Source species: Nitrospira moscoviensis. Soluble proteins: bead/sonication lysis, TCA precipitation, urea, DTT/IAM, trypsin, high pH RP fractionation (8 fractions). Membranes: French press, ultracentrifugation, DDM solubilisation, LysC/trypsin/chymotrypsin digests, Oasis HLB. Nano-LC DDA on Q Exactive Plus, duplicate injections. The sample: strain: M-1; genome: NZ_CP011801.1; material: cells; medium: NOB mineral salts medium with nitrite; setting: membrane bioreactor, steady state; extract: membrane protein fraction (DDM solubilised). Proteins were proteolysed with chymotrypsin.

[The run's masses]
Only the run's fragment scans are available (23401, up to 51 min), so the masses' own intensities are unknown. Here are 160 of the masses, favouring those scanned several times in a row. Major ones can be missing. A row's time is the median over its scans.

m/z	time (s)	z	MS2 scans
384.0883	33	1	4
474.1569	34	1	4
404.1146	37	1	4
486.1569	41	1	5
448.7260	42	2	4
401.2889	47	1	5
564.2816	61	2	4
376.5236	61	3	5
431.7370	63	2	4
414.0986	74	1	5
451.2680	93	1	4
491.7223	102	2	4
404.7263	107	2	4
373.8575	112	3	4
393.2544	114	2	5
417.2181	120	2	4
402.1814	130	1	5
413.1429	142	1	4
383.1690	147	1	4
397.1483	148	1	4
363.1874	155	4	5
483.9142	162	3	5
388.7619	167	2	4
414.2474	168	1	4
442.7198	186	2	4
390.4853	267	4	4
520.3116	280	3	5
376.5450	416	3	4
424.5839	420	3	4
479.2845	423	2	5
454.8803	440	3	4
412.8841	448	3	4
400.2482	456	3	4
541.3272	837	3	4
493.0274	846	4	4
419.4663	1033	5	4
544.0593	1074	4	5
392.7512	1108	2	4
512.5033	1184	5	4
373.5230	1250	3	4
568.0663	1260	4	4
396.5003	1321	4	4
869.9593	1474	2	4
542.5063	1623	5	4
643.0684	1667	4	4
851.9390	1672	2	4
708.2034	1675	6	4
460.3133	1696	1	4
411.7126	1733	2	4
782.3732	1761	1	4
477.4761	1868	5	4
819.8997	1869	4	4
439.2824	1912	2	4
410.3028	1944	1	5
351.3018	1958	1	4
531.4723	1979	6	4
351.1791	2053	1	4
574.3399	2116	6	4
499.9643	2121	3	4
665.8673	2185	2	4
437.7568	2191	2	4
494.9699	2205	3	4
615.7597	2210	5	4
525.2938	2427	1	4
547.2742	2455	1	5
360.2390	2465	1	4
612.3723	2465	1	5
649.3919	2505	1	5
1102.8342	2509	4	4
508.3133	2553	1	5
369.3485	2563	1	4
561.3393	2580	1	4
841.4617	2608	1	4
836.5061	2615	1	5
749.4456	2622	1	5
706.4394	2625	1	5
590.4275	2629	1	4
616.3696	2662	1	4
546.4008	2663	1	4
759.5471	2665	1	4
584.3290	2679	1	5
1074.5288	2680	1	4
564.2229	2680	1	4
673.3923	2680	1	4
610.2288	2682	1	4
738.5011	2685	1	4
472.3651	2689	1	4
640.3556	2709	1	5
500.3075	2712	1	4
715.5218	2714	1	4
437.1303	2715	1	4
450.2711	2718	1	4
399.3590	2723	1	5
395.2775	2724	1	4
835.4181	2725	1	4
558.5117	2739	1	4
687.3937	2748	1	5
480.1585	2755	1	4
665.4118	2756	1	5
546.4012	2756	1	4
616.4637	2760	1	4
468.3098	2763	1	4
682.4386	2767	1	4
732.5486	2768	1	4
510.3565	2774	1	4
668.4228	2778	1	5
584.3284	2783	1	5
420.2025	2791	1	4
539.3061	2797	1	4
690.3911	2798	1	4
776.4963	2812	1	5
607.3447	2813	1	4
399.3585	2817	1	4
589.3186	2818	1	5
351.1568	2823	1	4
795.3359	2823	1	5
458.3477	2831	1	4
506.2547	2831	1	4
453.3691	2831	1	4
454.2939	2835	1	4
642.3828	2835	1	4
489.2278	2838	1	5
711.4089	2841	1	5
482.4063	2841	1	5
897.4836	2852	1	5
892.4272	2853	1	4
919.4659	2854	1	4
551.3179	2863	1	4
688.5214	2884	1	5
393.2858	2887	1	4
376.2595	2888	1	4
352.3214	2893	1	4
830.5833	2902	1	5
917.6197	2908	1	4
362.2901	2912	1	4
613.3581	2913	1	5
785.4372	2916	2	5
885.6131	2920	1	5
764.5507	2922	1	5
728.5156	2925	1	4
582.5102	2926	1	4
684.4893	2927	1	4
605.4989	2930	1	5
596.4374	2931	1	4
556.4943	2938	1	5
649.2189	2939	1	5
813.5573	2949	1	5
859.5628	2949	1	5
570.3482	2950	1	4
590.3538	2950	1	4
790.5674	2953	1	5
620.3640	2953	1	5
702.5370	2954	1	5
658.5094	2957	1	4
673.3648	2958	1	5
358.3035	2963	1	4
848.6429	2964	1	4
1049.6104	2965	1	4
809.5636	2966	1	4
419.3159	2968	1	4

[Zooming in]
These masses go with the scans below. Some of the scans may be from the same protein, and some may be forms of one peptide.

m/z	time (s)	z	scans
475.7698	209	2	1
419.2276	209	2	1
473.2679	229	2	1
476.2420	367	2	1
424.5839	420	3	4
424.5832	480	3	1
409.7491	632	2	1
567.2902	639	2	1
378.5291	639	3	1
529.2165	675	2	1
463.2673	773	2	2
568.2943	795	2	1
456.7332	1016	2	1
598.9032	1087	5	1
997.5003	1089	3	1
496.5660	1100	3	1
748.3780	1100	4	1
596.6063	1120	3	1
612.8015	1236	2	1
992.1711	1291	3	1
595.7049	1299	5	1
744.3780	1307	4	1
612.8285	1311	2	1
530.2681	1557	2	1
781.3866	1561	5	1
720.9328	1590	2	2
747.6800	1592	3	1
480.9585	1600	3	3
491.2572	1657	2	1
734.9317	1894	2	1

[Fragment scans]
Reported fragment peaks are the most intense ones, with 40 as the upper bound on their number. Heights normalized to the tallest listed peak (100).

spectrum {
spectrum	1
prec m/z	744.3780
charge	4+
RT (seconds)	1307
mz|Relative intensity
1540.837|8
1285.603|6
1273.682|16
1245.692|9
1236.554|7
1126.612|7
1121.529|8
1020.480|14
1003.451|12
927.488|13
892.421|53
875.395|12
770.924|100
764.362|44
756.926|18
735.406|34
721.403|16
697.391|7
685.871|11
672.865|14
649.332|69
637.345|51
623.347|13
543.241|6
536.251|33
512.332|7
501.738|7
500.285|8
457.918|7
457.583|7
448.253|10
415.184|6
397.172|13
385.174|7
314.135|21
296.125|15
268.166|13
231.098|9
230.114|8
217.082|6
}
Top candidate: GGKIRHKEGYFPVAPTDTQQDIRTEM
Est. probability: 0.99
Source protein: Glutamine synthetase (glnA, A0A0K2G9R8)
Peak assignments: {"536.251": "y4", "649.332": "y5 +I", "764.362": "y6 +D", "892.421": "y7 +Q", "1020.480": "y8 +Q", "1121.529": "y9 +T", "1236.554": "y10 +D", "512.332": "b5", "1126.612": "b10", "1273.682": "b11 +F", "637.345": "b11²⁺", "685.871": "b12²⁺ +P", "457.583": "b12³⁺", "735.406": "b13²⁺ +V", "1540.837": "b14 +A", "770.924": "b14²⁺", "927.488": "b17²⁺ +PTD", "875.395": "y7-NH3", "1003.451": "y8-NH3", "501.738": "y8-H2O²⁺", "1245.692": "a11", "217.082": "TD internal", "230.114": "TQ internal", "231.098": "TE internal", "268.166": "PVA internal", "296.125": "PTD-H2O internal", "314.135": "PTD internal", "385.174": "APTD internal", "415.184": "PTDT internal", "500.285": "IRTE internal", "543.241": "PTDTQ internal", "457.918": "b12³⁺ M+1"}

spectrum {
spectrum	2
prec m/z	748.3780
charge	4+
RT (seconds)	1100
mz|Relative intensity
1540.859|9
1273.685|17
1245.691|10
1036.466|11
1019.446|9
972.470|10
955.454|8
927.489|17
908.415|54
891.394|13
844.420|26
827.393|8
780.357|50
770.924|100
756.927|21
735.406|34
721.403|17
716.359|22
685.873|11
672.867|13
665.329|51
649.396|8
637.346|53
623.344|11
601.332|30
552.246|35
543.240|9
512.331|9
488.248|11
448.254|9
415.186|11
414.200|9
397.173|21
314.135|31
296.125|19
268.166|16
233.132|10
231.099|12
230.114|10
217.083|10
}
Against scan 1, the neutral mass is about 16.00 Da heavier. The peaks in common include scan 1's b5, b11, b11²⁺, b12²⁺, b13²⁺, b14²⁺ and b17²⁺. Moved by the same mass: that scan's y4 to 552.246, y5 to 665.329, y6 to 780.357, y7 to 908.415, y8 to 1036.466.
Top candidate: GGKIRHKEGYFPVAPTDTQQDIRTEM[Oxidation]
Est. probability: 0.90
Source protein: Glutamine synthetase (glnA, A0A0K2G9R8)
Peak assignments: {"552.246": "y4", "665.329": "y5 +I", "780.357": "y6 +D", "908.415": "y7 +Q", "1036.466": "y8 +Q", "512.331": "b5", "649.396": "b6 +H", "1273.685": "b11", "637.346": "b11²⁺", "685.873": "b12²⁺ +P", "735.406": "b13²⁺ +V", "770.924": "b14²⁺ +A", "927.489": "b17²⁺ +PTD", "231.099": "y2-CH4SO", "488.248": "y4-CH4SO", "601.332": "y5-CH4SO", "716.359": "y6-CH4SO", "844.420": "y7-CH4SO", "891.394": "y7-NH3", "972.470": "y8-CH4SO", "1019.446": "y8-NH3", "1245.691": "a11", "217.083": "TD internal", "230.114": "TQ internal", "268.166": "PVA internal", "296.125": "PTD-H2O internal", "314.135": "PTD internal", "415.186": "PTDT internal", "543.240": "PTDTQ internal"}

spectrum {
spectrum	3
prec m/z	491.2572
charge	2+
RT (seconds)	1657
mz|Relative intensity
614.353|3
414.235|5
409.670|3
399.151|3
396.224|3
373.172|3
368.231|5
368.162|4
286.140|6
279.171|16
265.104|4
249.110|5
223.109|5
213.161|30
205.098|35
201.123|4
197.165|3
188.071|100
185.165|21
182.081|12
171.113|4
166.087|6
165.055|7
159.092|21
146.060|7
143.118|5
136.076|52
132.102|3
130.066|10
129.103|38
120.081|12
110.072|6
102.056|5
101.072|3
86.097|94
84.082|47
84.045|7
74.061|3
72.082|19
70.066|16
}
Top candidate: KLGDISYW
Est. probability: 0.60
Source protein: Glutamine synthetase (glnA, A0A0K2G9R8), if the peptide is right
Peak assignments: {"205.098": "y1 +W", "368.162": "y2 +Y", "414.235": "b4", "614.353": "b6 +IS", "396.224": "b4-H2O", "286.140": "LGD internal", "373.172": "GDIS internal", "84.082": "K-NH3 immonium", "86.097": "L/I immonium", "136.076": "Y immonium", "159.092": "W immonium"}

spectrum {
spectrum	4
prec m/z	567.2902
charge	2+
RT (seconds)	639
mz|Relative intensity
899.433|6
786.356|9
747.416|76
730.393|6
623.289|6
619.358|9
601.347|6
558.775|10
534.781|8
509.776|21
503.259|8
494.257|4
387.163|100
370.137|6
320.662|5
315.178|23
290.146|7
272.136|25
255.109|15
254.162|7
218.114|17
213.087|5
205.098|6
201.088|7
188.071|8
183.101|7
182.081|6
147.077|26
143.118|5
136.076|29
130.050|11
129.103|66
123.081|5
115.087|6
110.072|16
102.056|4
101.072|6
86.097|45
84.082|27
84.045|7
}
Top candidate: DRDPRYIAQ
Est. probability: 0.99
Source protein: Glutamine synthetase (glnA, A0A0K2G9R8)
Peak assignments: {"147.077": "y1 +Q", "218.114": "y2 +A", "494.257": "y4 +YI", "747.416": "y6 +PR", "509.776": "y8²⁺ +RD", "272.136": "b2 +DR", "387.163": "b3 +D", "320.662": "b5²⁺ +PR", "130.050": "y1-NH3", "201.088": "y2-NH3", "730.393": "y6-NH3", "255.109": "b2-NH3", "370.137": "b3-NH3", "623.289": "b5-NH3", "786.356": "b6-NH3", "899.433": "b7-NH3", "558.775": "precursor-NH3²⁺", "213.087": "DP internal", "254.162": "PR internal", "601.347": "PRYIA internal", "84.045": "Q-NH3 immonium", "86.097": "L/I immonium", "101.072": "Q immonium", "136.076": "Y immonium"}

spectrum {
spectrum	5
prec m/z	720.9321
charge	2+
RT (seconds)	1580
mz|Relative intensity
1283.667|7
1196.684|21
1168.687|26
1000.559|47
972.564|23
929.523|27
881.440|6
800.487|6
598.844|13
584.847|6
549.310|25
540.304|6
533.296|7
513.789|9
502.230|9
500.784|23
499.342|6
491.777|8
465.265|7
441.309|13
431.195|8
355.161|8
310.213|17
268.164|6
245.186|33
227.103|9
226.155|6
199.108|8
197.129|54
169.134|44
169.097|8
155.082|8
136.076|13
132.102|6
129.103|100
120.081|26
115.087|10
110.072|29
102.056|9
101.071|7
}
Top candidate: KRLTPGFEAPVLL
Est. probability: 0.99
Source protein: Glutamine synthetase (glnA, A0A0K2G9R8)
Peak assignments: {"132.102": "y1 +L", "245.186": "y2 +L", "441.309": "y4 +PV", "499.342": "b4", "800.487": "b7 +PGF", "929.523": "b8 +E", "465.265": "b8²⁺", "1000.559": "b9 +A", "500.784": "b9²⁺", "549.310": "b10²⁺ +P", "1196.684": "b11 +V", "598.844": "b11²⁺", "491.777": "b9-H2O²⁺", "540.304": "b10-H2O²⁺", "972.564": "a9", "1168.687": "a11", "268.164": "APV internal", "310.213": "PVL internal", "431.195": "PGFE internal", "502.230": "PGFEA internal", "102.056": "E immonium", "120.081": "F immonium"}

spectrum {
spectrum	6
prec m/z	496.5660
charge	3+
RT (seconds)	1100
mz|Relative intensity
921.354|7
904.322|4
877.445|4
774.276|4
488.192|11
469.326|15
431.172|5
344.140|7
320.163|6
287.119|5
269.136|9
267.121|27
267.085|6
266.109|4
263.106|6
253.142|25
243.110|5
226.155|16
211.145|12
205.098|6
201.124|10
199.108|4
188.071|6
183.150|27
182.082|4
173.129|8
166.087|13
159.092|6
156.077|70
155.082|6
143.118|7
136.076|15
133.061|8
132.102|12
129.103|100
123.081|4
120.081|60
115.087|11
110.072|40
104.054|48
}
Top candidate: MPKPIFGDNGSGMH
Est. probability: 0.99
Source protein: Glutamine synthetase (glnA, A0A0K2G9R8)
Peak assignments: {"156.077": "y1 +H", "287.119": "y2 +M", "344.140": "y3 +G", "431.172": "y4 +S", "488.192": "y5 +G", "921.354": "y9", "904.322": "y9-NH3", "183.150": "PI-CO internal", "205.098": "FG internal", "211.145": "PI internal", "226.155": "PK internal", "104.054": "M immonium", "110.072": "H immonium", "120.081": "F immonium"}

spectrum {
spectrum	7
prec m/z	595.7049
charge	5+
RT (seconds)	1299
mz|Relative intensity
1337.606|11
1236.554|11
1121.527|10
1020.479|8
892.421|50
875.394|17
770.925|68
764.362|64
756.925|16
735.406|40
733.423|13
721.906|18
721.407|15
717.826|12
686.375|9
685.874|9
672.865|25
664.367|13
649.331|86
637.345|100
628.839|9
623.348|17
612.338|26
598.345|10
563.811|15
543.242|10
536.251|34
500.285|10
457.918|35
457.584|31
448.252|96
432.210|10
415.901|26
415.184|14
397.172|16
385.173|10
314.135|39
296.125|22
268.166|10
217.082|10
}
The same neutral mass as scan 1, at another charge and at about the same time. The peaks in common include scan 1's b14²⁺, y4, y5, y6, y7, y8, y9 and y10.
Top candidate: GGKIRHKEGYFPVAPTDTQQDIRTEM
Est. probability: 0.99
Source protein: Glutamine synthetase (glnA, A0A0K2G9R8)
Peak assignments: {"536.251": "y4", "649.331": "y5 +I", "764.362": "y6 +D", "892.421": "y7 +Q", "1020.479": "y8 +Q", "1121.527": "y9 +T", "1236.554": "y10 +D", "1337.606": "y11 +T", "717.826": "y12²⁺ +P", "563.811": "b10²⁺", "637.345": "b11²⁺ +F", "685.874": "b12²⁺ +P", "457.584": "b12³⁺", "735.406": "b13²⁺ +V", "770.925": "b14²⁺ +A", "875.394": "y7-NH3", "217.082": "TD internal", "268.166": "PVA internal", "296.125": "PTD-H2O internal", "314.135": "PTD internal", "385.173": "APTD internal", "415.184": "PTDT internal", "500.285": "IRTE internal", "543.242": "PTDTQ internal", "457.918": "b12³⁺ M+1", "686.375": "b12²⁺ M+1"}

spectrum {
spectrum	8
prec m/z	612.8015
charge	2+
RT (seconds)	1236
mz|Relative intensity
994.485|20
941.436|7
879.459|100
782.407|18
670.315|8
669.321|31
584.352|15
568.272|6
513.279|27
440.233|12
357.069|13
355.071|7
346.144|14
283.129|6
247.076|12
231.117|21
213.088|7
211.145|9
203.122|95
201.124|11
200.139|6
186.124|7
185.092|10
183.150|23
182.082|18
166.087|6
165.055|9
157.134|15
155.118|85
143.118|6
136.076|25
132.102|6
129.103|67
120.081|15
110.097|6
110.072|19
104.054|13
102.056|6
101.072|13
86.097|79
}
Top candidate: VMDPITRETY
Est. probability: 0.99
Source protein: Glutamine synthetase (glnA, A0A0K2G9R8)
Peak assignments: {"182.082": "y1 +Y", "283.129": "y2 +T", "568.272": "y4 +RE", "669.321": "y5 +T", "782.407": "y6 +I", "879.459": "y7 +P", "440.233": "y7²⁺", "994.485": "y8 +D", "231.117": "b2 +VM", "346.144": "b3 +D", "203.122": "a2", "183.150": "PI-CO internal", "185.092": "DP-CO internal", "211.145": "PI internal", "213.088": "DP internal", "247.076": "MD internal", "86.097": "L/I immonium", "102.056": "E immonium", "104.054": "M immonium", "136.076": "Y immonium"}

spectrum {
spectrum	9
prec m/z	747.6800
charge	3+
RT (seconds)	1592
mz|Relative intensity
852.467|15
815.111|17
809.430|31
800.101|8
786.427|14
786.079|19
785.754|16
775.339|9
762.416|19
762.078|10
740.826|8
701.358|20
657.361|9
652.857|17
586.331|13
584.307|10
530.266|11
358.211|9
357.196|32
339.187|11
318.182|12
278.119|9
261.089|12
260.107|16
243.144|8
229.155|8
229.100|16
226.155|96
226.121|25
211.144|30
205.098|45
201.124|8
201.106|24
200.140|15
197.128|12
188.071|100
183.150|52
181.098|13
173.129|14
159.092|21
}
Top candidate: MPKPIFGDN[Deamidated]GSGMHTHQSIW
Est. probability: 0.45
Source protein: Glutamine synthetase (glnA, A0A0K2G9R8), if the peptide is right
Peak assignments: {"205.098": "y1 +W", "318.182": "y2 +I", "229.100": "b2 +MP", "357.196": "b3 +K", "339.187": "b3-H2O", "201.106": "a2", "159.092": "W immonium"}

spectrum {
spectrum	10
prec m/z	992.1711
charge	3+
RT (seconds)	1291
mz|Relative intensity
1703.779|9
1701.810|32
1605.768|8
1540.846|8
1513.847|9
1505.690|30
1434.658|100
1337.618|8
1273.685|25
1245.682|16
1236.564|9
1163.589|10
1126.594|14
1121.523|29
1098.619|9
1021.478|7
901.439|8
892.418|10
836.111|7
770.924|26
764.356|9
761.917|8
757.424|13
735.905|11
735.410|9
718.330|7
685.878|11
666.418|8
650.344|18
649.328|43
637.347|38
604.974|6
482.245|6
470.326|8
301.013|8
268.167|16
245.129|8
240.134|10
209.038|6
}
Same neutral mass as scan 7, in a different charge state and at about the same time. Shared peaks include that scan's b13²⁺, b14²⁺, y5, y6, y7, y9, y10 and y11.
Top candidate: GGKIRHKEGYFPVAPTDTQQDIRTEM
Est. probability: 0.90
Source protein: Glutamine synthetase (glnA, A0A0K2G9R8)
Peak assignments: {"649.328": "y5", "764.356": "y6 +D", "892.418": "y7 +Q", "1121.523": "y9 +TQ", "1236.564": "y10 +D", "1337.618": "y11 +T", "1434.658": "y12 +P", "1505.690": "y13 +A", "1701.810": "y15 +PV", "1126.594": "b10", "1273.685": "b11 +F", "637.347": "b11²⁺", "685.878": "b12²⁺ +P", "735.410": "b13²⁺ +V", "1540.846": "b14 +A", "770.924": "b14²⁺", "1163.589": "b21²⁺", "761.917": "b14-H2O²⁺", "1098.619": "a10", "1245.682": "a11", "245.129": "FP internal", "268.167": "PVA internal", "735.905": "b13²⁺ M+1"}

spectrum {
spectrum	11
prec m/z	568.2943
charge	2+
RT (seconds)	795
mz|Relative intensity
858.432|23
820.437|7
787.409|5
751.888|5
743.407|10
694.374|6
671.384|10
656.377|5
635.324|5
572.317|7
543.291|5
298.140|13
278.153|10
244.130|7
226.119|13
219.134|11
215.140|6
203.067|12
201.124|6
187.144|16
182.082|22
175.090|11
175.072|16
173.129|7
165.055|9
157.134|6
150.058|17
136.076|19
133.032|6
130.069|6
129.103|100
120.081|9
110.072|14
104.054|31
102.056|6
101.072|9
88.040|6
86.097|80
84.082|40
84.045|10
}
Top candidate: DSLVRTADKM
Est. probability: 0.99
Source protein: Glutamine synthetase (glnA, A0A0K2G9R8)
Peak assignments: {"150.058": "y1 +M", "278.153": "y2 +K", "820.437": "y7", "203.067": "b2 +DS", "743.407": "b7", "858.432": "b8 +D", "298.140": "b3-H2O", "88.040": "a1", "175.072": "a2", "84.082": "K-NH3 immonium", "86.097": "L/I immonium", "104.054": "M immonium"}

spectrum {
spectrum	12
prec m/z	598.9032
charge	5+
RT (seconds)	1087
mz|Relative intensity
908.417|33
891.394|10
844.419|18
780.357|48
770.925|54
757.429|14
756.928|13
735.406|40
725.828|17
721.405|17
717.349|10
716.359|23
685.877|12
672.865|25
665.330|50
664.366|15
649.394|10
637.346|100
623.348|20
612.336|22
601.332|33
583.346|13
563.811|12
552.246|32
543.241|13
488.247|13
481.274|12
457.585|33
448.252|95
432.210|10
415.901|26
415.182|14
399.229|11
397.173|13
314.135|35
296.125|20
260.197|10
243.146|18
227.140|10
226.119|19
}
Same neutral mass as scan 2, at another charge and at about the same time. Recurring here: scan 2's b11²⁺, b12²⁺, b13²⁺, b14²⁺, y4, y5, y6 and y7.
Top candidate: GGKIRHKEGYFPVAPTDTQQDIRTEM[Oxidation]
Est. probability: 0.90
Source protein: Glutamine synthetase (glnA, A0A0K2G9R8)
Peak assignments: {"552.246": "y4", "665.330": "y5 +I", "780.357": "y6 +D", "908.417": "y7 +Q", "725.828": "y12²⁺", "243.146": "b3 +GGK", "649.394": "b6 +IRH", "563.811": "b10²⁺", "637.346": "b11²⁺ +F", "685.877": "b12²⁺ +P", "457.585": "b12³⁺", "735.406": "b13²⁺ +V", "770.925": "b14²⁺ +A", "488.247": "y4-CH4SO", "601.332": "y5-CH4SO", "716.359": "y6-CH4SO", "844.419": "y7-CH4SO", "891.394": "y7-NH3", "226.119": "b3-NH3", "296.125": "PTD-H2O internal", "314.135": "PTD internal", "415.182": "PTDT internal", "543.241": "PTDTQ internal"}

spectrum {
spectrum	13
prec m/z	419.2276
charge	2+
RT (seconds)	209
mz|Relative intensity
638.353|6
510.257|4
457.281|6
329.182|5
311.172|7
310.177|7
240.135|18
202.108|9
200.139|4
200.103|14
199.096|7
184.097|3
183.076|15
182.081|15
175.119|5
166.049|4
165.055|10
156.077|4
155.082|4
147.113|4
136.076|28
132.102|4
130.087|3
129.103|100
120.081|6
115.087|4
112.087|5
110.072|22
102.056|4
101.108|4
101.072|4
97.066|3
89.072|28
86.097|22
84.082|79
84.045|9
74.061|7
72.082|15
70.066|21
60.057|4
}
Top candidate: AQKAEKY
Est. probability: 0.98
Source protein: Glutamine synthetase (glnA, A0A0K2G9R8)
Peak assignments: {"182.081": "y1 +Y", "310.177": "y2 +K", "510.257": "y4 +AE", "638.353": "y5 +K", "200.103": "b2 +AQ", "183.076": "b2-NH3", "311.172": "b3-NH3", "84.045": "E-H2O immonium", "84.082": "K-NH3 immonium", "101.072": "Q immonium", "101.108": "K immonium", "102.056": "E immonium", "136.076": "Y immonium"}

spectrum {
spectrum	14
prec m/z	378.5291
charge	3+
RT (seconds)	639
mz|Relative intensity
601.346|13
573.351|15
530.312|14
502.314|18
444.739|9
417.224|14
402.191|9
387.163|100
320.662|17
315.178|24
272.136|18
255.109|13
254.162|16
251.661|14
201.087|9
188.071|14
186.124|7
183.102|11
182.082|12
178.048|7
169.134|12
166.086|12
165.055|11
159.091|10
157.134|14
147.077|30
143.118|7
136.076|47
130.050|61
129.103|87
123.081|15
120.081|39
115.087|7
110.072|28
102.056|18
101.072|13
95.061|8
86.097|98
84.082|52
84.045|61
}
The same neutral mass as scan 4, in a different charge state and at about the same time. The peaks in common include that scan's b2, b3, b5²⁺ and y1.
Top candidate: DRDPRYIAQ
Est. probability: 0.99
Source protein: Glutamine synthetase (glnA, A0A0K2G9R8)
Peak assignments: {"147.077": "y1 +Q", "272.136": "b2 +DR", "387.163": "b3 +D", "320.662": "b5²⁺ +PR", "402.191": "b6²⁺ +Y", "130.050": "y1-NH3", "201.087": "y2-NH3", "255.109": "b2-NH3", "254.162": "PR internal", "417.224": "PRY internal", "530.312": "PRYI internal", "601.346": "PRYIA internal", "84.045": "Q-NH3 immonium", "86.097": "L/I immonium", "101.072": "Q immonium", "136.076": "Y immonium"}

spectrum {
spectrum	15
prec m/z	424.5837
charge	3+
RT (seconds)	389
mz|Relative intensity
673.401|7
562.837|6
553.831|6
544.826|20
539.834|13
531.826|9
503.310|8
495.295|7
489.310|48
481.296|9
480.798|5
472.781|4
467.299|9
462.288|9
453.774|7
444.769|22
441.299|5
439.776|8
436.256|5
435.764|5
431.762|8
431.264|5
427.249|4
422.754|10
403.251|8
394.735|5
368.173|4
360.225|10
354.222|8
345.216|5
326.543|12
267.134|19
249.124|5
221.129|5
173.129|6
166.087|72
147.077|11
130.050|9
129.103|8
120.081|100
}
Top candidate: VARRHGKTVTF
Est. probability: 0.90
Source protein: Glutamine synthetase (glnA, A0A0K2G9R8)
Peak assignments: {"166.087": "y1 +F", "267.134": "y2 +T", "403.251": "b7²⁺", "453.774": "b8²⁺ +T", "503.310": "b9²⁺ +V", "553.831": "b10²⁺ +T", "249.124": "y2-H2O", "394.735": "b7-NH3²⁺", "444.769": "b8-H2O²⁺", "544.826": "b10-H2O²⁺", "120.081": "F immonium"}

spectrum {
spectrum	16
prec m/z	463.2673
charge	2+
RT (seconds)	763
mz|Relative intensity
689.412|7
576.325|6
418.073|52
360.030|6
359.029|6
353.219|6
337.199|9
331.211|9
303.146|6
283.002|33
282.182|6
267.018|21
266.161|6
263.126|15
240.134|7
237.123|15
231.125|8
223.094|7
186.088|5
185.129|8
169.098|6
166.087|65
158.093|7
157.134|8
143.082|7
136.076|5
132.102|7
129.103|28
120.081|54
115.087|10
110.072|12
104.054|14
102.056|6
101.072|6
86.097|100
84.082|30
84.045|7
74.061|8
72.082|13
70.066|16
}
Top candidate: KHAPALAAF
Est. probability: 0.70
Source protein: Glutamine synthetase (glnA, A0A0K2G9R8), if the peptide is right
Peak assignments: {"166.087": "y1 +F", "237.123": "y2 +A", "266.161": "b2 +KH", "337.199": "b3 +A", "689.412": "b7", "115.087": "AA-CO internal", "143.082": "AA internal", "157.134": "AL-CO internal", "169.098": "AP internal", "185.129": "AL internal", "240.134": "APA internal", "282.182": "PAL internal", "353.219": "APAL internal", "70.066": "P immonium", "84.082": "K-NH3 immonium", "86.097": "L/I immonium", "110.072": "H immonium", "120.081": "F immonium"}

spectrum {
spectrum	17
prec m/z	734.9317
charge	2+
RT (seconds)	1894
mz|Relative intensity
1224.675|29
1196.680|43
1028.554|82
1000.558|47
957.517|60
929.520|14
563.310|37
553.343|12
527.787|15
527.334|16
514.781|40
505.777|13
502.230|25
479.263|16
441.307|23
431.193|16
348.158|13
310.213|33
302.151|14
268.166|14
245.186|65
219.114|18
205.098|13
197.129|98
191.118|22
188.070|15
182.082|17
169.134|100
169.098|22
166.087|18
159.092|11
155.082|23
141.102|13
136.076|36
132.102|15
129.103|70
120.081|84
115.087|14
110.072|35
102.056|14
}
Top candidate: KRLT[Formyl]PGFEAPVLL
Est. probability: 0.30
Close rivals: [Formyl]-KRLTPGFEAPVLL - 0.05
Source protein: Glutamine synthetase (glnA, A0A0K2G9R8), if the peptide is right
Peak assignments for the first candidate: {"132.102": "y1 +L", "245.186": "y2 +L", "441.307": "y4 +PV", "527.334": "b4", "957.517": "b8", "479.263": "b8²⁺", "1028.554": "b9 +A", "514.781": "b9²⁺", "563.310": "b10²⁺ +P", "1224.675": "b11 +V", "505.777": "b9-H2O²⁺", "929.520": "a8", "1000.558": "a9", "1196.680": "a11", "268.166": "APV internal", "302.151": "PGF internal", "310.213": "PVL internal", "348.158": "FEA internal", "431.193": "T[Formyl]PGF internal", "502.230": "PGFEA internal", "102.056": "E immonium", "120.081": "F immonium"}

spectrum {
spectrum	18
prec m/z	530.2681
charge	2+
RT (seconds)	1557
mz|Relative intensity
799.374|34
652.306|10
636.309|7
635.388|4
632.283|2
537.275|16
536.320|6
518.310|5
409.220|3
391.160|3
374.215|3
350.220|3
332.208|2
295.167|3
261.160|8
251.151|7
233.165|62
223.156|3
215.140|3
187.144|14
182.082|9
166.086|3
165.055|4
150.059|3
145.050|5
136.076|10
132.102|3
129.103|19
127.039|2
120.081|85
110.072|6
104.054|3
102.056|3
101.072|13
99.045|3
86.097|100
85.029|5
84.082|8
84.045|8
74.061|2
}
Top candidate: FIFDQARY
Est. probability: 0.95
Source protein: Glutamine synthetase (glnA, A0A0K2G9R8)
Peak assignments: {"182.082": "y1 +Y", "409.220": "y3 +AR", "537.275": "y4 +Q", "652.306": "y5 +D", "799.374": "y6 +F", "261.160": "b2 +FI", "233.165": "a2", "391.160": "FDQ internal", "84.045": "Q-NH3 immonium", "86.097": "L/I immonium", "101.072": "Q immonium", "120.081": "F immonium", "136.076": "Y immonium"}

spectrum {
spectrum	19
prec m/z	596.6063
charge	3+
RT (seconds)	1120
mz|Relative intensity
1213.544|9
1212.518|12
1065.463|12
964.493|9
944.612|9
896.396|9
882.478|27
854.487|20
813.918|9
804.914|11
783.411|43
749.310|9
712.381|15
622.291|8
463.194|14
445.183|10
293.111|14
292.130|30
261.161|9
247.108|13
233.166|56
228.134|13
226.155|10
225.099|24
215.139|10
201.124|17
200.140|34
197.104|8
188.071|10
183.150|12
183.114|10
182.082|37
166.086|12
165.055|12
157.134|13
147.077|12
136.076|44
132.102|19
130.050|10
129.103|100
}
Top candidate: IFDQARYDQTSHSGY
Est. probability: 0.90
Source protein: Glutamine synthetase (glnA, A0A0K2G9R8)
Peak assignments: {"182.082": "y1 +Y", "463.194": "y4 +HSG", "1213.544": "y10", "261.161": "b2 +IF", "445.183": "y4-H2O", "233.166": "a2", "136.076": "Y immonium"}

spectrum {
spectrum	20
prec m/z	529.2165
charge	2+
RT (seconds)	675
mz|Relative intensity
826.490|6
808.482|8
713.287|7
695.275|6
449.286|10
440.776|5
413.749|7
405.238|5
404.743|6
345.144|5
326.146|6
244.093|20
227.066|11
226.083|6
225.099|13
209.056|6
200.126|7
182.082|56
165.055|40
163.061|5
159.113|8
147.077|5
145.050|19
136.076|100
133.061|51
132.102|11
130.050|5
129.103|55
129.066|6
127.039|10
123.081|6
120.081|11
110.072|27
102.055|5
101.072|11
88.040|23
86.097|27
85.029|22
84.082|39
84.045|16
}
Top candidate: DQTSHSGYY
Est. probability: 0.99
Source protein: Glutamine synthetase (glnA, A0A0K2G9R8)
Peak assignments: {"182.082": "y1 +Y", "244.093": "b2 +DQ", "345.144": "b3 +T", "713.287": "b7", "226.083": "b2-H2O", "227.066": "b2-NH3", "695.275": "b7-H2O", "88.040": "a1", "326.146": "TSH internal", "84.045": "Q-NH3 immonium", "101.072": "Q immonium", "110.072": "H immonium", "136.076": "Y immonium"}

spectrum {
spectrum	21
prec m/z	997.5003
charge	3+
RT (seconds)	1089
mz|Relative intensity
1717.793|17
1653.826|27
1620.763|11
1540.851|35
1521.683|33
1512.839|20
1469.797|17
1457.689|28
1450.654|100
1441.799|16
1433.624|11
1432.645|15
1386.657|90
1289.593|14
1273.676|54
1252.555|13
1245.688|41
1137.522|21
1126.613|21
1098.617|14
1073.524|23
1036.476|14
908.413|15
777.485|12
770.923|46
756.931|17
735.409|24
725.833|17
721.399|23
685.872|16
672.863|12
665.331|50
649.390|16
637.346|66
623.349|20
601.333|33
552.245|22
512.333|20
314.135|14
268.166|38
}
Same neutral mass as scan 12, in a different charge state and at about the same time. Recurring here: scan 12's b11²⁺, b12²⁺, b13²⁺, b14²⁺, y4, y5, y7 and y12²⁺.
Top candidate: GGKIRHKEGYFPVAPTDTQQDIRTEM[Oxidation]
Est. probability: 0.99
Source protein: Glutamine synthetase (glnA, A0A0K2G9R8)
Peak assignments: {"552.245": "y4", "665.331": "y5 +I", "908.413": "y7 +QD", "1036.476": "y8 +Q", "1137.522": "y9 +T", "1252.555": "y10 +D", "1450.654": "y12 +PT", "725.833": "y12²⁺", "1521.683": "y13 +A", "1620.763": "y14 +V", "1717.793": "y15 +P", "512.333": "b5", "649.390": "b6 +H", "777.485": "b7 +K", "1126.613": "b10 +EGY", "1273.676": "b11 +F", "637.346": "b11²⁺", "685.872": "b12²⁺ +P", "1469.797": "b13 +V", "735.409": "b13²⁺", "1540.851": "b14 +A", "770.923": "b14²⁺", "601.333": "y5-CH4SO", "1073.524": "y9-CH4SO", "1289.593": "y11-CH4SO", "1386.657": "y12-CH4SO", "1432.645": "y12-H2O", "1433.624": "y12-NH3", "1457.689": "y13-CH4SO", "1098.617": "a10", "1245.688": "a11", "1512.839": "a14", "268.166": "PVA internal", "314.135": "PTD internal"}

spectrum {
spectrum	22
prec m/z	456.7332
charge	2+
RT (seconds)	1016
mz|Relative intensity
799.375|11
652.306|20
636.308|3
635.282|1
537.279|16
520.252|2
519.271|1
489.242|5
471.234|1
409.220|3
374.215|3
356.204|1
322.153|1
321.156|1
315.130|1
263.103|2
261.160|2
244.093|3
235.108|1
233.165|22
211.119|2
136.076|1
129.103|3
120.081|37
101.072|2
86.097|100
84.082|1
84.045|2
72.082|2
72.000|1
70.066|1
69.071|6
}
Relative to scan 18, the neutral mass is about 147.07 Da lighter. Shared peaks include scan 18's y3, y4, y5 and y6.
Top candidate: IFDQARY
Est. probability: 0.95
Source protein: Glutamine synthetase (glnA, A0A0K2G9R8)
Peak assignments: {"409.220": "y3 +ARY", "537.279": "y4 +Q", "652.306": "y5 +D", "799.375": "y6 +F", "261.160": "b2 +IF", "321.156": "y2-NH3", "519.271": "y4-H2O", "520.252": "y4-NH3", "635.282": "y5-NH3", "233.165": "a2", "235.108": "FD-CO internal", "244.093": "DQ internal", "263.103": "FD internal", "315.130": "DQA internal", "356.204": "QAR internal", "471.234": "DQAR internal", "84.045": "Q-NH3 immonium", "86.097": "L/I immonium", "101.072": "Q immonium", "120.081": "F immonium", "136.076": "Y immonium"}

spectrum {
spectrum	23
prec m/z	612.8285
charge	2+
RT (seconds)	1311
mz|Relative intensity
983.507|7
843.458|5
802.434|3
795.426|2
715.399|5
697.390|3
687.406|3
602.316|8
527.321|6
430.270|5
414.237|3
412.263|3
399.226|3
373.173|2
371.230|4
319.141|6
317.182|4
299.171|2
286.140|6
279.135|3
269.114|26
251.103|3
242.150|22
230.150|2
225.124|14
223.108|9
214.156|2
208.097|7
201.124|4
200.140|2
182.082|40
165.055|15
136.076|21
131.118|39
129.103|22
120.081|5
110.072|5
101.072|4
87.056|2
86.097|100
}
Top candidate: LQSTKLGDISY
Est. probability: 0.99
Source protein: Glutamine synthetase (glnA, A0A0K2G9R8)
Peak assignments: {"182.082": "y1 +Y", "269.114": "y2 +S", "795.426": "y7", "983.507": "y9 +ST", "242.150": "b2 +LQ", "843.458": "b8", "251.103": "y2-H2O", "225.124": "b2-NH3", "214.156": "a2", "201.124": "IS internal", "230.150": "TK internal", "286.140": "LGD internal", "299.171": "STK-H2O internal", "317.182": "STK internal", "373.173": "GDIS internal", "399.226": "LGDI internal", "414.237": "KLGD internal", "430.270": "STKL internal", "86.097": "L/I immonium", "101.072": "Q immonium", "136.076": "Y immonium"}

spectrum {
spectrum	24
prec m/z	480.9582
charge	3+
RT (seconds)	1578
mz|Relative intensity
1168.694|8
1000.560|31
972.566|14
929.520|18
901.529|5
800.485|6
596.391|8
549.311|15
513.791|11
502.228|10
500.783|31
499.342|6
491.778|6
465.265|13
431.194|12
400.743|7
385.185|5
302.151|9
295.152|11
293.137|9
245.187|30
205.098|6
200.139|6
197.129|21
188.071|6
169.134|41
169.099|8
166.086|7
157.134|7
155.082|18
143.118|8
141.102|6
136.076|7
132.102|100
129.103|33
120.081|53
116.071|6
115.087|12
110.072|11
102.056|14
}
Same neutral mass as scan 5, at another charge and at about the same time. Recurring here: that scan's b7, b8, b8²⁺, b9, b9²⁺, b10²⁺, y1 and y2.
Top candidate: KRLTPGFEAPVLL
Est. probability: 0.99
Source protein: Glutamine synthetase (glnA, A0A0K2G9R8)
Peak assignments: {"132.102": "y1 +L", "245.187": "y2 +L", "499.342": "b4", "596.391": "b5 +P", "800.485": "b7 +GF", "400.743": "b7²⁺", "929.520": "b8 +E", "465.265": "b8²⁺", "1000.560": "b9 +A", "500.783": "b9²⁺", "549.311": "b10²⁺ +P", "491.778": "b9-H2O²⁺", "901.529": "a8", "972.566": "a9", "141.102": "AP-CO internal", "155.082": "PG internal", "169.099": "AP internal", "169.134": "PV-CO internal", "197.129": "PV internal", "205.098": "GF internal", "302.151": "PGF internal", "431.194": "PGFE internal", "502.228": "PGFEA internal", "102.056": "E immonium", "120.081": "F immonium"}

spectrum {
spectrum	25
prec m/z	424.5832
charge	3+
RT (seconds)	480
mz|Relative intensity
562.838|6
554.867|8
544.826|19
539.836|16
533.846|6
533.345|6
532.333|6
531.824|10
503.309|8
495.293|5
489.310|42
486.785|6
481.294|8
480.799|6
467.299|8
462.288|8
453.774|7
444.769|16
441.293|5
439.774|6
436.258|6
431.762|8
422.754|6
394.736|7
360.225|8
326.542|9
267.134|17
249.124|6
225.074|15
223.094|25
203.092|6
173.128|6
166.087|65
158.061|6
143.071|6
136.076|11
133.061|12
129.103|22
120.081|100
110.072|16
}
Same precursor as scan 15, but 2 min later. The peaks in common include that scan's b8²⁺, b9²⁺, y1 and y2.
Top candidate: VARRHGKTVTF
Est. probability: 0.80
Source protein: Glutamine synthetase (glnA, A0A0K2G9R8), if the peptide is right
Peak assignments: {"166.087": "y1 +F", "267.134": "y2 +T", "453.774": "b8²⁺", "503.309": "b9²⁺ +V", "249.124": "y2-H2O", "394.736": "b7-NH3²⁺", "444.769": "b8-H2O²⁺", "544.826": "b10-H2O²⁺", "110.072": "H immonium", "120.081": "F immonium"}

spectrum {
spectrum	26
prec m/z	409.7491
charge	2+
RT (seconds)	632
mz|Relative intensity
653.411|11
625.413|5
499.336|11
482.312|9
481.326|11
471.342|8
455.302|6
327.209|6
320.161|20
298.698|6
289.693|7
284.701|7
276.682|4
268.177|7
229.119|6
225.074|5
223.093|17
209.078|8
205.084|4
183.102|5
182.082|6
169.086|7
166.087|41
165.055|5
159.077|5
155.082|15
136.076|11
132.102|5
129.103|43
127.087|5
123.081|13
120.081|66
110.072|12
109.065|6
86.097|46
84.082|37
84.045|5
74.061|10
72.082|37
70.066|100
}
Top candidate: unknown

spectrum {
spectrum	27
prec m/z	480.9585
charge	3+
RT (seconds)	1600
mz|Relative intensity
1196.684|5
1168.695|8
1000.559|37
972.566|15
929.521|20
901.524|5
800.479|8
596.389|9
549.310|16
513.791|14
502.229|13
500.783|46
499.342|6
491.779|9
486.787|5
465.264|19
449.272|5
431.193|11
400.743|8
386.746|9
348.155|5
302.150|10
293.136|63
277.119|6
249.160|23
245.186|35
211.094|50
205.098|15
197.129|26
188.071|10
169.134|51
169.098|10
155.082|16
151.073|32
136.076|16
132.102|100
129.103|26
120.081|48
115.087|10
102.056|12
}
The same precursor as scan 24 and at about the same time. The peaks in common include scan 24's b7²⁺, b8, b8²⁺, b9, b9²⁺, b10²⁺, y1 and y2.
Top candidate: KRLTPGFEAPVLL
Est. probability: 0.99
Source protein: Glutamine synthetase (glnA, A0A0K2G9R8)
Peak assignments: {"132.102": "y1 +L", "245.186": "y2 +L", "596.389": "b5", "800.479": "b7 +GF", "400.743": "b7²⁺", "929.521": "b8 +E", "465.264": "b8²⁺", "1000.559": "b9 +A", "500.783": "b9²⁺", "549.310": "b10²⁺ +P", "1196.684": "b11 +V", "491.779": "b9-H2O²⁺", "901.524": "a8", "972.566": "a9", "155.082": "PG internal", "169.098": "AP internal", "169.134": "PV-CO internal", "197.129": "PV internal", "205.098": "GF internal", "277.119": "FE internal", "302.150": "PGF internal", "348.155": "FEA internal", "431.193": "PGFE internal", "502.229": "PGFEA internal", "102.056": "E immonium", "120.081": "F immonium"}

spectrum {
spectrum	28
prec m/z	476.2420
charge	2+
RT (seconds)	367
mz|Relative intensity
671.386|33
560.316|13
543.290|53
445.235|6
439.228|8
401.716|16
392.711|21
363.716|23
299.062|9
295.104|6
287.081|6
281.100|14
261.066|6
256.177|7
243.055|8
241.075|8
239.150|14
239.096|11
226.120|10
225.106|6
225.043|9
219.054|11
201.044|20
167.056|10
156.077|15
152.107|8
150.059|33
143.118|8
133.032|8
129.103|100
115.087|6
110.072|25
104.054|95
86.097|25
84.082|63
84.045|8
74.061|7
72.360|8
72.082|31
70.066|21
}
Top candidate: VRTADKMM
Est. probability: 0.99
Source protein: Glutamine synthetase (glnA, A0A0K2G9R8)
Peak assignments: {"150.059": "y1 +M", "281.100": "y2 +M", "256.177": "b2 +VR", "543.290": "b5 +TAD", "671.386": "b6 +K", "401.716": "b7²⁺ +M", "239.150": "b2-NH3", "392.711": "b7-H2O²⁺", "72.082": "V immonium", "74.061": "T immonium", "84.082": "K-NH3 immonium", "104.054": "M immonium"}

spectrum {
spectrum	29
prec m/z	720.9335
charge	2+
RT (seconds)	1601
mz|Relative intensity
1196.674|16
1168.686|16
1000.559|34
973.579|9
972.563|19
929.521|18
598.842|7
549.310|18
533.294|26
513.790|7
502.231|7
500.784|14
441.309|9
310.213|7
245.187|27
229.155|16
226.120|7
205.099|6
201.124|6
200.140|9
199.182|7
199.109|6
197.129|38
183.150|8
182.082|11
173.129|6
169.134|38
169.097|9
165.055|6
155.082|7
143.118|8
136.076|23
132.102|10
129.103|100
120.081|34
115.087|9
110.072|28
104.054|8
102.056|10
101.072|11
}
The same neutral mass as scan 24, at another charge and at about the same time. Shared peaks include scan 24's b8, b9, b9²⁺, b10²⁺, y1 and y2.
Top candidate: KRLTPGFEAPVLL
Est. probability: 0.90
Source protein: Glutamine synthetase (glnA, A0A0K2G9R8)
Peak assignments: {"132.102": "y1 +L", "245.187": "y2 +L", "441.309": "y4 +PV", "929.521": "b8", "1000.559": "b9 +A", "500.784": "b9²⁺", "549.310": "b10²⁺ +P", "1196.674": "b11 +V", "598.842": "b11²⁺", "972.563": "a9", "1168.686": "a11", "310.213": "PVL internal", "502.231": "PGFEA internal", "102.056": "E immonium", "120.081": "F immonium"}

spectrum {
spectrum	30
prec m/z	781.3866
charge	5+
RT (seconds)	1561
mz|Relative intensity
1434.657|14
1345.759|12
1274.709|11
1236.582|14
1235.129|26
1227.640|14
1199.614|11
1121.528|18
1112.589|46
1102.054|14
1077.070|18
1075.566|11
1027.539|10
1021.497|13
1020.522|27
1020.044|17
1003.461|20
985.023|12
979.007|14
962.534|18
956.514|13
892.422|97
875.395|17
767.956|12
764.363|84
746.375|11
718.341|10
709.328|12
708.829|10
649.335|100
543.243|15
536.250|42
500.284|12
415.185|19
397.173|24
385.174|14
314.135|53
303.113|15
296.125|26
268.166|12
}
Relative to scan 10, this peptide measures about 928.41 Da heavier. Shared peaks include that scan's y5, y6, y7, y9 and y12. Shifted by that mass, divided by the ion's charge: that scan's b13²⁺ to 1199.614 (b22²⁺ here), b14²⁺ to 1235.129 (b23²⁺ here).
Top candidate: NMGQDGVNLGGKIRHKEGYFPVAPTDTQQDIRTEM
Est. probability: 0.60
Source protein: Glutamine synthetase (glnA, A0A0K2G9R8), if the peptide is right
Peak assignments: {"536.250": "y4", "649.335": "y5 +I", "764.363": "y6 +D", "892.422": "y7 +Q", "1121.528": "y9 +TQ", "1434.657": "y12 +PTD", "303.113": "b3 +NMG", "1199.614": "b22²⁺", "1235.129": "b23²⁺ +A", "875.395": "y7-NH3", "1003.461": "y8-NH3", "708.829": "y12-H2O²⁺", "268.166": "PVA internal", "296.125": "PTD-H2O internal", "314.135": "PTD internal", "385.174": "APTD internal", "415.185": "PTDT internal", "500.284": "IRTE internal", "543.243": "PTDTQ internal", "709.328": "y12-H2O²⁺ M+1"}

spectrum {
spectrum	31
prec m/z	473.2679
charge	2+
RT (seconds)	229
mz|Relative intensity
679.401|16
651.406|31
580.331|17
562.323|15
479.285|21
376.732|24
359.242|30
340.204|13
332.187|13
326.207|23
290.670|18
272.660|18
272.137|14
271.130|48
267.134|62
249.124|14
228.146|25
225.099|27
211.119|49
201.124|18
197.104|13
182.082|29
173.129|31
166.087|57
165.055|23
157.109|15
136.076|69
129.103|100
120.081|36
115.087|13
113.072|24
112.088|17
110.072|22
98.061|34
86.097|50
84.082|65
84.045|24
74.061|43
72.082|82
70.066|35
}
Relative to scan 15, the neutral mass is about 326.21 Da lighter. Shared peaks include that scan's y1 and y2. Moved by the same mass, divided by the ion's charge: that scan's b8²⁺ to 290.670 (b5²⁺ here), b9²⁺ to 340.204 (b6²⁺ here).
Top candidate: RHGKTVTF
Est. probability: 0.99
Source protein: Glutamine synthetase (glnA, A0A0K2G9R8)
Peak assignments: {"166.087": "y1 +F", "267.134": "y2 +T", "479.285": "b4", "580.331": "b5 +T", "290.670": "b5²⁺", "679.401": "b6 +V", "340.204": "b6²⁺", "249.124": "y2-H2O", "562.323": "b5-H2O", "651.406": "a6", "72.082": "V immonium", "74.061": "T immonium", "84.082": "K-NH3 immonium", "110.072": "H immonium", "112.088": "R-NH3 immonium", "120.081": "F immonium"}

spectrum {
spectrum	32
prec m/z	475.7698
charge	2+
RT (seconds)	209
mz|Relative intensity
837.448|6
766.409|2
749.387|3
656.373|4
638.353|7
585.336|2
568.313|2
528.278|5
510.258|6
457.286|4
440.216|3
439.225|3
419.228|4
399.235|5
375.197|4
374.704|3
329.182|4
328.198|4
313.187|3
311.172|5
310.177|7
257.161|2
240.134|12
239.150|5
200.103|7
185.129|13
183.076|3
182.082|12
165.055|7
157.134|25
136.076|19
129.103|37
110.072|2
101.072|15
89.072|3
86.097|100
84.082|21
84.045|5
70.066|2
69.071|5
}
Relative to scan 13, the neutral mass is about 113.08 Da heavier. Recurring here: that scan's y1, y2, y4 and y5. Shifted by that mass: that scan's b2 to 313.187 (b3 here).
Top candidate: IAQKAEKY
Est. probability: 0.99
Source protein: Glutamine synthetase (glnA, A0A0K2G9R8)
Peak assignments: {"182.082": "y1 +Y", "310.177": "y2 +K", "439.225": "y3 +E", "510.258": "y4 +A", "638.353": "y5 +K", "766.409": "y6 +Q", "837.448": "y7 +A", "419.228": "y7²⁺", "185.129": "b2 +IA", "313.187": "b3 +Q", "749.387": "y6-NH3", "374.704": "y6-H2O²⁺", "375.197": "y6-NH3²⁺", "157.134": "a2", "200.103": "AQ internal", "257.161": "QK internal", "311.172": "KAE-H2O internal", "328.198": "AQK internal", "329.182": "KAE internal", "399.235": "AQKA internal", "84.045": "E-H2O immonium", "84.082": "K-NH3 immonium", "86.097": "L/I immonium", "101.072": "Q immonium", "136.076": "Y immonium"}

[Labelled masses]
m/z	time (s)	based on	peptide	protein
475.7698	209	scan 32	IAQKAEKY	glnA
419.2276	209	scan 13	AQKAEKY	glnA
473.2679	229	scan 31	RHGKTVTF	glnA
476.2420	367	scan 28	VRTADKMM	glnA
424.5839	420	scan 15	VARRHGKTVTF	glnA
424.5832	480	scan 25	VARRHGKTVTF (uncertain)	glnA, if the peptide is right
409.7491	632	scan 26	unknown	-
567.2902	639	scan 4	DRDPRYIAQ	glnA
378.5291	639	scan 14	DRDPRYIAQ	glnA
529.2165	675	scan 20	DQTSHSGYY	glnA
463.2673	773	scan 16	KHAPALAAF (uncertain)	glnA, if the peptide is right
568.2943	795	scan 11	DSLVRTADKM	glnA
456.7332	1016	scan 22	IFDQARY	glnA
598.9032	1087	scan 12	GGKIRHKEGYFPVAPTDTQQDIRTEM[Oxidation]	glnA
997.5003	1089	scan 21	GGKIRHKEGYFPVAPTDTQQDIRTEM[Oxidation]	glnA
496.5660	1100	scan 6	MPKPIFGDNGSGMH	glnA
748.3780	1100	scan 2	GGKIRHKEGYFPVAPTDTQQDIRTEM[Oxidation]	glnA
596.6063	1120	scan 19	IFDQARYDQTSHSGY	glnA
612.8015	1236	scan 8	VMDPITRETY	glnA
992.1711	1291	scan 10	GGKIRHKEGYFPVAPTDTQQDIRTEM	glnA
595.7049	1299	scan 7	GGKIRHKEGYFPVAPTDTQQDIRTEM	glnA
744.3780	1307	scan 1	GGKIRHKEGYFPVAPTDTQQDIRTEM	glnA
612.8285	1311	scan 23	LQSTKLGDISY	glnA
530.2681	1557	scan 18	FIFDQARY	glnA
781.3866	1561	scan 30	NMGQDGVNLGGKIRHKEGYFPVAPTDTQQDIRTEM (uncertain)	glnA, if the peptide is right
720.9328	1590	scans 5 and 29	KRLTPGFEAPVLL	glnA
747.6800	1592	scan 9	MPKPIFGDN[Deamidated]GSGMHTHQSIW (only a guess)	glnA, if the peptide is right
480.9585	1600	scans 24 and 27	KRLTPGFEAPVLL	glnA
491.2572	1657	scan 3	KLGDISYW (uncertain)	glnA, if the peptide is right
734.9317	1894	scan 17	KRLT[Formyl]PGFEAPVLL (only a guess)	glnA, if the peptide is right

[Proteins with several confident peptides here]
- Scans 1, 2, 4, 5, 6, 7, 8, 10, 11, 12, 13, 14, 15, 18, 19, 20, 21, 22, 23, 24, 27, 28, 29, 31 and 32: 16 peptides of Glutamine synthetase (glnA, A0A0K2G9R8). These scans cover residues 92-126, 134-150, 169-194, 225-235, 244-268 and 319-331 of its 469 residues. Scans 3, 9, 16, 17, 25 and 30 may belong here too.